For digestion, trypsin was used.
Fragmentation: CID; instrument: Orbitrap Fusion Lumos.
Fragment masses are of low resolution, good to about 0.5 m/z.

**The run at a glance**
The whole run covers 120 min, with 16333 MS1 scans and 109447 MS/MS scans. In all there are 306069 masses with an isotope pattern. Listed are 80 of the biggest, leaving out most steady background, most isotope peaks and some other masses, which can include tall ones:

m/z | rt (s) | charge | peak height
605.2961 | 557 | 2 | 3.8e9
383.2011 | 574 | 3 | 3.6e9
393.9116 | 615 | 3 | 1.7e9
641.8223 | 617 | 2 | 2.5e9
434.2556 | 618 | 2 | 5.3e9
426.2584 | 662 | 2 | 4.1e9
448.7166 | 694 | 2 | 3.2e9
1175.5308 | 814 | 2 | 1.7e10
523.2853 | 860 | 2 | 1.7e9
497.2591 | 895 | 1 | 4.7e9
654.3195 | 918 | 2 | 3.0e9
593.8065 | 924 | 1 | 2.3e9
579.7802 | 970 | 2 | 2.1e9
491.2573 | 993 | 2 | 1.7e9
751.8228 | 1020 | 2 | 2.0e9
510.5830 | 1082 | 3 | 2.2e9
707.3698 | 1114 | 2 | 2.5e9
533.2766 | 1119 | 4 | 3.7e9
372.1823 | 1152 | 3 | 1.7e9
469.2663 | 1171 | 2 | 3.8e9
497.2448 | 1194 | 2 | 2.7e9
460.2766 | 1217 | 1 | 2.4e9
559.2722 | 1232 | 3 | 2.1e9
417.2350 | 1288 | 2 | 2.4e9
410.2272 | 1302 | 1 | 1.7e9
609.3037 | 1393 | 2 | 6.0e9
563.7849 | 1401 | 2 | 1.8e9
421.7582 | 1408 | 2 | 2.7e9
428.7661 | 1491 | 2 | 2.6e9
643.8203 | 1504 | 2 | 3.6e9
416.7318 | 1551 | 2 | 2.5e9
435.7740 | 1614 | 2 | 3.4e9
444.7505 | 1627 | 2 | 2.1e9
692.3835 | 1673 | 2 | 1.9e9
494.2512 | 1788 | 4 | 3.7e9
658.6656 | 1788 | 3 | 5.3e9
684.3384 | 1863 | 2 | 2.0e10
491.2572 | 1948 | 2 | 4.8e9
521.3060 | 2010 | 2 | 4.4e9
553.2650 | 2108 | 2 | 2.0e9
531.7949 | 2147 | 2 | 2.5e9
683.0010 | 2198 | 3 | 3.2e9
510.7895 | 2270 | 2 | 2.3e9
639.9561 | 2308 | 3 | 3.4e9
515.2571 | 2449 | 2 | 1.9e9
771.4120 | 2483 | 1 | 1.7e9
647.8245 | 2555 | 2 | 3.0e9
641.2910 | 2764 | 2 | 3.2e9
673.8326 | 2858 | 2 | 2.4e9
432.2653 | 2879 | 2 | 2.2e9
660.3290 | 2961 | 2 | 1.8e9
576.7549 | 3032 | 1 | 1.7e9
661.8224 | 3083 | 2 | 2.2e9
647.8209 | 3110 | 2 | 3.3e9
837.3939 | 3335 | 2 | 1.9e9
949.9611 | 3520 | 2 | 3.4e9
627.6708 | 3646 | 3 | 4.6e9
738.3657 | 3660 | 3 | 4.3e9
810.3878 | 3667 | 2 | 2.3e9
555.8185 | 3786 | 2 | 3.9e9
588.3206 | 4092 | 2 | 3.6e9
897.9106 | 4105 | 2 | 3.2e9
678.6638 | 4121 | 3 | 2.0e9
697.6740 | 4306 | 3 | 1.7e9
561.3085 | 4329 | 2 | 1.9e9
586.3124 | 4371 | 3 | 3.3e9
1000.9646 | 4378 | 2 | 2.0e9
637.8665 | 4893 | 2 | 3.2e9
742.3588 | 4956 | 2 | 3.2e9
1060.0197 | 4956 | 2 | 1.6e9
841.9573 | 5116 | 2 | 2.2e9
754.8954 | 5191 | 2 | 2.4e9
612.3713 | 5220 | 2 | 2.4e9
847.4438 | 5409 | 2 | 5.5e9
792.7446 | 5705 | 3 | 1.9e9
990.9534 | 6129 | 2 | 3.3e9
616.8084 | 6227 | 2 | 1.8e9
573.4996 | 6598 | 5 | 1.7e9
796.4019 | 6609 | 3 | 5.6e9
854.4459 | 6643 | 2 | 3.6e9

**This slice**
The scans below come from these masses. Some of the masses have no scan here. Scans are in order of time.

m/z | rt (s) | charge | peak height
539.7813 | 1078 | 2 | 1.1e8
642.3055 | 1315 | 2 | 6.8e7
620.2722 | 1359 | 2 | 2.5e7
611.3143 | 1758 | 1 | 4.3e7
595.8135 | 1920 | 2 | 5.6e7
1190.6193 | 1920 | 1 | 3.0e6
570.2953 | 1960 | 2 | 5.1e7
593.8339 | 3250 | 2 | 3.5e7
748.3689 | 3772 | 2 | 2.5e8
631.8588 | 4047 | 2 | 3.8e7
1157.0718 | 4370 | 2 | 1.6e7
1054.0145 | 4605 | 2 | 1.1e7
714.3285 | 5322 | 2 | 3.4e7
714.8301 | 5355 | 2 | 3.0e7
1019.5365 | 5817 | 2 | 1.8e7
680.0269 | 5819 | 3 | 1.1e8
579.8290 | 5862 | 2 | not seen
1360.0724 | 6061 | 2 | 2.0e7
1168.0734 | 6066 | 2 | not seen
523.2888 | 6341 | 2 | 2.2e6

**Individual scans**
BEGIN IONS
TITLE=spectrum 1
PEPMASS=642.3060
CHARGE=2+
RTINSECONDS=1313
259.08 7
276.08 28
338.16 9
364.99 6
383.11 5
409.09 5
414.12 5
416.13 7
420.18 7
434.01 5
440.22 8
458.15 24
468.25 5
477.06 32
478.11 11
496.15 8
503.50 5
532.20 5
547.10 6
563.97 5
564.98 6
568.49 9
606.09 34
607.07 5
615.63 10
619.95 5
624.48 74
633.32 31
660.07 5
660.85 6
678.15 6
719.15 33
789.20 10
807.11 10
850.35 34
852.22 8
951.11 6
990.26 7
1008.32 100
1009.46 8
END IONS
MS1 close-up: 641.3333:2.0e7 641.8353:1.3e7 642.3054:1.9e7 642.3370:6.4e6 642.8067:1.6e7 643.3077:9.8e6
Proposed sequence: FQGTMLEGGSTR, 0.99
Labelled peaks: 420.18 = y4, 477.06 = y5, 606.09 = y6, 719.15 = y7, 850.35 = y8, 1008.32 = y10, 568.49 = y11²⁺, 434.01 = b4, 564.98 = b5, 678.15 = b6, 807.11 = b7, 416.13 = b4-H2O, 547.10 = b5-H2O, 660.07 = b6-H2O, 789.20 = b7-H2O, 276.08 = y2 or b2, 633.32 = precursor-H2O²⁺, 478.11 = y5+i, 607.07 = y6+i, 1009.46 = y10+i

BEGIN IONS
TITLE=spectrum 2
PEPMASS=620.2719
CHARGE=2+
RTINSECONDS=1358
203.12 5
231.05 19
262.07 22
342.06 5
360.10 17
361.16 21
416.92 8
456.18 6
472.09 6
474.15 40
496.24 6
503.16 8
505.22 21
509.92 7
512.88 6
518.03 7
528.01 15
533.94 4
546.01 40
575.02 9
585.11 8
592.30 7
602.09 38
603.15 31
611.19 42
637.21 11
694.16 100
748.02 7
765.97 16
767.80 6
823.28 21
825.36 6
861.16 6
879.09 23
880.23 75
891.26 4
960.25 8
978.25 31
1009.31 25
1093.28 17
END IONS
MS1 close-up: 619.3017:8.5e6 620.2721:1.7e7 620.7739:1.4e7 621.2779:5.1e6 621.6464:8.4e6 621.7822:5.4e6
Proposed sequence: DDEGEGYIVDK, 0.99
Labelled peaks: 262.07 = y2, 361.16 = y3, 474.15 = y4, 637.21 = y5, 694.16 = y6, 823.28 = y7, 880.23 = y8, 1009.31 = y9, 505.22 = y9²⁺, 231.05 = b2, 360.10 = b3, 416.92 = b4, 546.01 = b5, 765.97 = b7, 879.09 = b8, 978.25 = b9, 1093.28 = b10, 456.18 = y4-H2O, 496.24 = y9-H2O²⁺, 342.06 = b3-H2O, 528.01 = b5-H2O, 585.11 = b6-H2O, 748.02 = b7-H2O, 861.16 = b8-H2O, 960.25 = b9-H2O, 518.03 = a5, 575.02 = a6, 611.19 = precursor-H2O²⁺

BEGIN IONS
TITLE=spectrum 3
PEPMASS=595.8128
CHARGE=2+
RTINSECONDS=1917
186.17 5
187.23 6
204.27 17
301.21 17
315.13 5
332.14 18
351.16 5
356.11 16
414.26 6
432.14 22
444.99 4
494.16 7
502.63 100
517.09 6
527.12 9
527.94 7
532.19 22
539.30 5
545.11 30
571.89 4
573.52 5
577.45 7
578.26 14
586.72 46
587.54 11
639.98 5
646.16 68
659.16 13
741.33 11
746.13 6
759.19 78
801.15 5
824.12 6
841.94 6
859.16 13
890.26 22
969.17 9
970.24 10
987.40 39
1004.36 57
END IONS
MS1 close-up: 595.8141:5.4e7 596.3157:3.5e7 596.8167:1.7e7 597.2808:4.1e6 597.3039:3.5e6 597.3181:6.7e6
Proposed sequence: SVNMINSLQGK, 0.99
Labelled peaks: 204.27 = y2, 332.14 = y3, 444.99 = y4, 532.19 = y5, 646.16 = y6, 759.19 = y7, 890.26 = y8, 1004.36 = y9, 502.63 = y9²⁺, 301.21 = b3, 432.14 = b4, 545.11 = b5, 659.16 = b6, 746.13 = b7, 859.16 = b8, 987.40 = b9, 741.33 = y7-H2O, 527.12 = b5-H2O, 969.17 = b9-H2O, 970.24 = b9-NH3, 517.09 = a5, 586.72 = precursor-H2O²⁺

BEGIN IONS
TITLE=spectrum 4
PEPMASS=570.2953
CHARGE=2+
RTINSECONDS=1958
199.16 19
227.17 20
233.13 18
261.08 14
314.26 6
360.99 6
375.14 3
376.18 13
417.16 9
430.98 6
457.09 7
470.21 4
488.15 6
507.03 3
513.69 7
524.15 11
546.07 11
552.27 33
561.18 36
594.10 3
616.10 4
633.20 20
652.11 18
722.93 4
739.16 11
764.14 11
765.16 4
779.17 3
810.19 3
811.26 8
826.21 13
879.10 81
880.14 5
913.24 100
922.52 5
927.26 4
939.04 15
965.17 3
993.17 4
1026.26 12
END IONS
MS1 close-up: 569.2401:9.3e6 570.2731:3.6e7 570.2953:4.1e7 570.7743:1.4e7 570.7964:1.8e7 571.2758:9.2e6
Proposed sequence: LISSSGAYWR, 0.99
Labelled peaks: 360.99 = y2, 524.15 = y3, 652.11 = y5, 739.16 = y6, 826.21 = y7, 913.24 = y8, 457.09 = y8²⁺, 1026.26 = y9, 513.69 = y9²⁺, 227.17 = b2, 488.15 = b5, 616.10 = b7, 779.17 = b8, 965.17 = b9, 507.03 = y3-NH3, 470.21 = b5-H2O, 199.16 = a2, 561.18 = precursor-H2O²⁺

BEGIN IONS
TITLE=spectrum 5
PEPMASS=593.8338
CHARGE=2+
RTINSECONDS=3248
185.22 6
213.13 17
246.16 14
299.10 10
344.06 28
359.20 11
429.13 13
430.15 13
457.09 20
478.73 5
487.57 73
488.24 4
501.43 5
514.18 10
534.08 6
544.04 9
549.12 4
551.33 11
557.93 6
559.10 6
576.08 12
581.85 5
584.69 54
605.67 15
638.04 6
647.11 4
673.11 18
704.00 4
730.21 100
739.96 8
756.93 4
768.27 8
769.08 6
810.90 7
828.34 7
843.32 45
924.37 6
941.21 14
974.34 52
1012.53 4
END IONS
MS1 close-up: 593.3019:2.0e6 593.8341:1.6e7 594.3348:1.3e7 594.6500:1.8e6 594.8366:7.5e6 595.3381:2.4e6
Proposed sequence: VLMLGNEAIAR, 0.99
Labelled peaks: 246.16 = y2, 359.20 = y3, 430.15 = y4, 559.10 = y5, 673.11 = y6, 730.21 = y7, 843.32 = y8, 974.34 = y9, 487.57 = y9²⁺, 544.04 = y10²⁺, 213.13 = b2, 344.06 = b3, 457.09 = b4, 514.18 = b5, 828.34 = b8, 1012.53 = b10, 478.73 = y9-H2O²⁺, 924.37 = b9-NH3, 429.13 = a4, 584.69 = precursor-H2O²⁺

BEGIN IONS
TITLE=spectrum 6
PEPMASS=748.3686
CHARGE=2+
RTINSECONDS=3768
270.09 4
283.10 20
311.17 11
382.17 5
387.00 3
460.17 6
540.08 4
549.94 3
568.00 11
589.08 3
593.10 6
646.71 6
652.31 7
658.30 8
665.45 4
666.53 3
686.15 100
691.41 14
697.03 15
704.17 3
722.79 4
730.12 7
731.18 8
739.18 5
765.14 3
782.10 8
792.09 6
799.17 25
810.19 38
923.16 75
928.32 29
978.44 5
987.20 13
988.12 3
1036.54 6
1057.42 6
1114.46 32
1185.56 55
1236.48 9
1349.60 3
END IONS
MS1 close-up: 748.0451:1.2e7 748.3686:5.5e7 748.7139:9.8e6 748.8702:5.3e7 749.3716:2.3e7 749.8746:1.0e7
Proposed sequence: YFAGEEIPEAELK, 0.99
Labelled peaks: 460.17 = y4, 589.08 = y5, 686.15 = y6, 799.17 = y7, 928.32 = y8, 1057.42 = y9, 1114.46 = y10, 1185.56 = y11, 593.10 = y11²⁺, 311.17 = b2, 382.17 = b3, 568.00 = b5, 697.03 = b6, 810.19 = b7, 1036.54 = b9, 1236.48 = b11, 1349.60 = b12, 549.94 = b5-H2O, 792.09 = b7-H2O, 283.10 = a2, 540.08 = a5, 658.30 = y12-H2O²⁺ or y12-NH3²⁺, 739.18 = precursor-H2O²⁺

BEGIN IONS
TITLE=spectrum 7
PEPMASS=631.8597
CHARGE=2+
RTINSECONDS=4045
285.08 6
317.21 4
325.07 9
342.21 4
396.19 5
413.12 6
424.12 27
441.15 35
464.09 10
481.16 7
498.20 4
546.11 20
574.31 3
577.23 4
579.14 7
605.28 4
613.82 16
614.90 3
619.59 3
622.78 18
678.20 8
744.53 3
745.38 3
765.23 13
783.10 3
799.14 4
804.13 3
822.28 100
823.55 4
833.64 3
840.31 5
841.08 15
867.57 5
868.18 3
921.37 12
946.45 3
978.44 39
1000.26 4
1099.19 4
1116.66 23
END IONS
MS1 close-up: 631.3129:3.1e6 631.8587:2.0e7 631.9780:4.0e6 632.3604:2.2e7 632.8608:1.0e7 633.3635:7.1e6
Proposed sequence: GNIGVGSTIFAVK, 0.99
Labelled peaks: 317.21 = y3, 464.09 = y4, 577.23 = y5, 678.20 = y6, 765.23 = y7, 822.28 = y8, 921.37 = y9, 978.44 = y10, 546.11 = y11²⁺, 285.08 = b3, 342.21 = b4, 441.15 = b5, 498.20 = b6, 799.14 = b9, 946.45 = b10, 1116.66 = b12, 325.07 = b4-NH3, 424.12 = b5-NH3, 481.16 = b6-NH3, 1000.26 = b11-NH3, 413.12 = a5, 622.78 = precursor-H2O²⁺

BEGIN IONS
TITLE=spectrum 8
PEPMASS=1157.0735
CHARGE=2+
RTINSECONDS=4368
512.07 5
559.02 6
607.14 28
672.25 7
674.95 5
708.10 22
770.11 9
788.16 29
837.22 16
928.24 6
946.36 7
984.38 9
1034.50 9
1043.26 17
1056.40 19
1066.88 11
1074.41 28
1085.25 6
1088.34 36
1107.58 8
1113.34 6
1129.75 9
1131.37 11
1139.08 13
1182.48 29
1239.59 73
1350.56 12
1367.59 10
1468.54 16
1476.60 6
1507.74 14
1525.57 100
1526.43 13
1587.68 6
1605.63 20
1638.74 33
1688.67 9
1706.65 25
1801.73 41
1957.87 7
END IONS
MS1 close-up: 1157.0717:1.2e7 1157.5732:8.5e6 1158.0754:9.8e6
Proposed sequence: VQQGVYIGTQGPTFETPAEYK, 0.99
Labelled peaks: 607.14 = y5, 708.10 = y6, 837.22 = y7, 984.38 = y8, 1085.25 = y9, 1182.48 = y10, 1239.59 = y11, 1367.59 = y12, 1468.54 = y13, 1525.57 = y14, 1638.74 = y15, 1801.73 = y16, 1957.87 = y18, 1043.26 = y19²⁺, 1107.58 = y20²⁺, 512.07 = b5, 788.16 = b7, 946.36 = b9, 1074.41 = b10, 1131.37 = b11, 1476.60 = b14, 1605.63 = b15, 1706.65 = b16, 1350.56 = y12-NH3, 1034.50 = y19-H2O²⁺, 928.24 = b9-H2O, 1056.40 = b10-H2O, 1113.34 = b11-H2O, 1587.68 = b15-H2O, 1688.67 = b16-H2O, 1526.43 = y14+i

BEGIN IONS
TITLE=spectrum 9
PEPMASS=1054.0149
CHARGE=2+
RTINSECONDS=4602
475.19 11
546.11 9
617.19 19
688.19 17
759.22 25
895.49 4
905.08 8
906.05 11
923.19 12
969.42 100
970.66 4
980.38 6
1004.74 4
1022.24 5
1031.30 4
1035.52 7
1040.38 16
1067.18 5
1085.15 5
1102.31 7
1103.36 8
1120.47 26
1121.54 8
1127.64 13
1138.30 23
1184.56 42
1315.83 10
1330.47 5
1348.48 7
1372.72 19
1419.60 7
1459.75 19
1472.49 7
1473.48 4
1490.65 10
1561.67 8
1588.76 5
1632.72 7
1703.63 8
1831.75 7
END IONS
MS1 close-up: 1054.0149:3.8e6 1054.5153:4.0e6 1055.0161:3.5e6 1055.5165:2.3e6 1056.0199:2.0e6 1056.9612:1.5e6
Proposed sequence: GLFSNESGMGSAPIAAAAAQTR, 0.99
Labelled peaks: 475.19 = y4, 546.11 = y5, 617.19 = y6, 688.19 = y7, 759.22 = y8, 969.42 = y10, 1040.38 = y11, 1127.64 = y12, 1184.56 = y13, 1315.83 = y14, 1372.72 = y15, 1459.75 = y16, 1588.76 = y17, 923.19 = b9, 980.38 = b10, 1067.18 = b11, 1138.30 = b12, 1348.48 = b14, 1419.60 = b15, 1490.65 = b16, 1561.67 = b17, 1632.72 = b18, 1703.63 = b19, 1831.75 = b20, 905.08 = b9-H2O, 906.05 = b9-NH3, 1120.47 = b12-H2O, 1330.47 = b14-H2O, 1472.49 = b16-H2O, 1121.54 = b12-H2O+i

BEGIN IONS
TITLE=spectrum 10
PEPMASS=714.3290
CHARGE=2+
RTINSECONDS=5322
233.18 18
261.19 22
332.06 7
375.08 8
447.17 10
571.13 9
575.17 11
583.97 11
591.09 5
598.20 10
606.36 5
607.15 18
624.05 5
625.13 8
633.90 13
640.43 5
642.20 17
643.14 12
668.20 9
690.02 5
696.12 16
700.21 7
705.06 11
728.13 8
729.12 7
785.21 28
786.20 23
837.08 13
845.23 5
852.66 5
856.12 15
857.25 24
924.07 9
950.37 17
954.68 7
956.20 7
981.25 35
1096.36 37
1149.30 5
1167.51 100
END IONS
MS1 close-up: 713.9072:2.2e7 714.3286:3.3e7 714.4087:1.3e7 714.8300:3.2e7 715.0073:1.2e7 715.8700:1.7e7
Proposed sequence: FLADGSFDSLC[+125.0477]K, 0.99
Labelled peaks: 375.08 = y2, 575.17 = y4, 690.02 = y5, 837.08 = y6, 924.07 = y7, 981.25 = y8, 1096.36 = y9, 1167.51 = y10, 261.19 = b2, 332.06 = b3, 447.17 = b4, 591.09 = b6, 1149.30 = y10-H2O, 233.18 = a2, 705.06 = precursor-H2O²⁺

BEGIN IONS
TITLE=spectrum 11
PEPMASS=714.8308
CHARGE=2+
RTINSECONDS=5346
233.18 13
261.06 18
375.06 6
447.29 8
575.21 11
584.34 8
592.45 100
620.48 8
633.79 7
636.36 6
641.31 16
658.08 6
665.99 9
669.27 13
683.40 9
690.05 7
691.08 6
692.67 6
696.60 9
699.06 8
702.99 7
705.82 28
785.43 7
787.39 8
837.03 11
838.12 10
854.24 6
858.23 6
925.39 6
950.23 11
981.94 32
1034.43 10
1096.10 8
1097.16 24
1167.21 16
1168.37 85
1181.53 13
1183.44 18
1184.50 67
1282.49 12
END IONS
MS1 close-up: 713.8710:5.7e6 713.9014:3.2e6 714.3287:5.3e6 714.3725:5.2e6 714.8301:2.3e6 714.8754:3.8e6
Proposed sequence: FLADGSFDSLC[+125.0477]K as its M+1 isotope, 0.99
Labelled peaks: 375.06 = y2, 575.21 = y4, 690.05 = y5, 837.03 = y6, 1096.10 = y9, 1167.21 = y10, 584.34 = y10²⁺, 261.06 = b2, 447.29 = b4, 233.18 = a2

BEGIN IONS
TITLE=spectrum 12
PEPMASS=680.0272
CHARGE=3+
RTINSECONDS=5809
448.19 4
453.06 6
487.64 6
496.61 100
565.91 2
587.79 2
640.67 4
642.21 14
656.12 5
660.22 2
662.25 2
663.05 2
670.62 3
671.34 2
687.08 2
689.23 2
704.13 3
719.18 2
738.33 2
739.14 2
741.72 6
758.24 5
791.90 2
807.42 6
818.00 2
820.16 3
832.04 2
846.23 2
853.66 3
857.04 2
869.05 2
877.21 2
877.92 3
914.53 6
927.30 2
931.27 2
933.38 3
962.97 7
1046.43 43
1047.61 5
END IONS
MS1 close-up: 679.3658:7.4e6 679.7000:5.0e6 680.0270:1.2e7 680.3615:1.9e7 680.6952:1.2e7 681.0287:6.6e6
Proposed sequence: IPDVMYIVDPHAEQIAVK, 0.99
Labelled peaks: 758.24 = y7, 448.19 = y8²⁺, 496.61 = y9²⁺, 660.22 = y12²⁺, 741.72 = y13²⁺, 807.42 = y14²⁺, 914.53 = y16²⁺, 962.97 = y17²⁺, 642.21 = y17³⁺, 719.18 = b6, 1046.43 = b9, 640.67 = b11²⁺, 1047.61 = b9+i

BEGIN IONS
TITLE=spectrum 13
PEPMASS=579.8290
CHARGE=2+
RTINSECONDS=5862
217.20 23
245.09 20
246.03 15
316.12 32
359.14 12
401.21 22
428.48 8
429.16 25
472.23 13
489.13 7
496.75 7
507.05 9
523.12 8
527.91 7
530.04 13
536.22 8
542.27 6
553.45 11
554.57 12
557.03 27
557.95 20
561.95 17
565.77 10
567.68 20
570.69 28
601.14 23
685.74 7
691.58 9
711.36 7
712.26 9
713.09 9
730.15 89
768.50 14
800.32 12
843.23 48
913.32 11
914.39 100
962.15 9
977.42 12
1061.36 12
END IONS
Proposed sequence: PFAIEELLAR, 0.99
Labelled peaks: 359.14 = y3, 472.23 = y4, 601.14 = y5, 730.15 = y6, 843.23 = y7, 914.39 = y8, 1061.36 = y9, 245.09 = b2, 316.12 = b3, 429.16 = b4, 800.32 = b7, 913.32 = b8, 712.26 = y6-H2O, 217.20 = a2, 401.21 = a4, 570.69 = precursor-H2O²⁺

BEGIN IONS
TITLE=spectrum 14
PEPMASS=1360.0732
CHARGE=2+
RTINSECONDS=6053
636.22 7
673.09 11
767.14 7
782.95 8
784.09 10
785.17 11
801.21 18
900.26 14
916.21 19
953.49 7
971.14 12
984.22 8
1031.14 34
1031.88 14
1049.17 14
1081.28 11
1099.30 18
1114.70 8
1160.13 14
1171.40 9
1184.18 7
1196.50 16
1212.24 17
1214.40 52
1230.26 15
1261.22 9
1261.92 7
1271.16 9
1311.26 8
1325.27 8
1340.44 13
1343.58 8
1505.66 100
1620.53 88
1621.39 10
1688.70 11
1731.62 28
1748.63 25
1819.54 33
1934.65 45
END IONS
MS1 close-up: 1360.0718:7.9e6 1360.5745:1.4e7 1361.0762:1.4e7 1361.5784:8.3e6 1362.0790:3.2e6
Proposed sequence: TEFLYMDAQDFPTEDDQYEAYK, 0.98
Labelled peaks: 673.09 = y5, 801.21 = y6, 916.21 = y7, 1031.14 = y8, 1160.13 = y9, 1261.22 = y10, 1505.66 = y12, 1620.53 = y13, 1748.63 = y14, 1819.54 = y15, 1934.65 = y16, 1114.70 = y18²⁺, 1171.40 = y19²⁺, 785.17 = b6, 900.26 = b7, 971.14 = b8, 1099.30 = b9, 1214.40 = b10, 1688.70 = b14, 784.09 = y6-NH3, 1340.44 = y11-H2O, 1731.62 = y14-NH3, 636.22 = b5-H2O, 767.14 = b6-H2O, 953.49 = b8-H2O, 1081.28 = b9-H2O, 1196.50 = b10-H2O, 1343.58 = b11-H2O, 1621.39 = y13+i

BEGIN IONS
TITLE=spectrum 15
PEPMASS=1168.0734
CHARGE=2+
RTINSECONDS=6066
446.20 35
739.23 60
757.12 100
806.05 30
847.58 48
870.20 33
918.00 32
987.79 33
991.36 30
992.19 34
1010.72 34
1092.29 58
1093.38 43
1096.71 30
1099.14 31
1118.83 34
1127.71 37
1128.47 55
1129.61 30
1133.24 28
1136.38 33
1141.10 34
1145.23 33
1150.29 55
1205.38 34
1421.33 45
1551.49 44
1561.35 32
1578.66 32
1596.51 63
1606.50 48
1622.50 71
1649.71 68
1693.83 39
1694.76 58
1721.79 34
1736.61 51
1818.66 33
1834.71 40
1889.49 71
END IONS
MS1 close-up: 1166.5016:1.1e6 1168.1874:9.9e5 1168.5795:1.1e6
Proposed sequence: NSSIVLVAESELTGGAMHYAER as its M+1 isotope, 0.60
Labelled peaks: 806.05 = y6, 991.36 = y9, 1092.29 = y10, 1205.38 = y11, 1421.33 = y13, 1093.38 = y10+i

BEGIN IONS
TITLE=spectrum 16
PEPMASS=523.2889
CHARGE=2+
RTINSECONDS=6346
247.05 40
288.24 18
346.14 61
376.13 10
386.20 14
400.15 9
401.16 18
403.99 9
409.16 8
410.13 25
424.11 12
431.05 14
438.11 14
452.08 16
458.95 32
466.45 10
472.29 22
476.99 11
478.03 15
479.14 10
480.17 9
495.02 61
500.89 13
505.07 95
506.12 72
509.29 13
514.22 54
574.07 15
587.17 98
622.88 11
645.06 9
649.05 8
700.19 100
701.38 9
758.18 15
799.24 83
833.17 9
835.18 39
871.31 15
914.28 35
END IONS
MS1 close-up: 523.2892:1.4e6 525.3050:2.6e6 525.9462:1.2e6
Proposed sequence: MDVLDALLR, 0.99
Labelled peaks: 288.24 = y2, 401.16 = y3, 472.29 = y4, 587.17 = y5, 700.19 = y6, 799.24 = y7, 400.15 = y7²⁺, 914.28 = y8, 247.05 = b2, 346.14 = b3, 458.95 = b4, 574.07 = b5, 645.06 = b6, 758.18 = b7, 871.31 = b8, 514.22 = precursor-H2O²⁺, 701.38 = y6+i

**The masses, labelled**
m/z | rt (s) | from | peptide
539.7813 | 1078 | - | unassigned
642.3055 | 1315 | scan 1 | FQGTMLEGGSTR
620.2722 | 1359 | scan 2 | DDEGEGYIVDK
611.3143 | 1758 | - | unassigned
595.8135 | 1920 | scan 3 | SVNMINSLQGK
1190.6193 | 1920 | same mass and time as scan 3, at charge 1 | SVNMINSLQGK
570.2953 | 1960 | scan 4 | LISSSGAYWR
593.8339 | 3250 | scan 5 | VLMLGNEAIAR
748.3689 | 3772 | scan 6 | YFAGEEIPEAELK
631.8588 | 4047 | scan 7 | GNIGVGSTIFAVK
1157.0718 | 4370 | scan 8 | VQQGVYIGTQGPTFETPAEYK
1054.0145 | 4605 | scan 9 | GLFSNESGMGSAPIAAAAAQTR
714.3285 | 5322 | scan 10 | FLADGSFDSLC[+125.0477]K
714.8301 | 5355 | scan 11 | FLADGSFDSLC[+125.0477]K as its M+1 isotope
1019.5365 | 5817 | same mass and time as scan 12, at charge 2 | IPDVMYIVDPHAEQIAVK
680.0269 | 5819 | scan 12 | IPDVMYIVDPHAEQIAVK
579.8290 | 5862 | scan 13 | PFAIEELLAR
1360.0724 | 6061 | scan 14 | TEFLYMDAQDFPTEDDQYEAYK
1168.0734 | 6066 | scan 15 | NSSIVLVAESELTGGAMHYAER as its M+1 isotope (uncertain)
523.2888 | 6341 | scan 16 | MDVLDALLR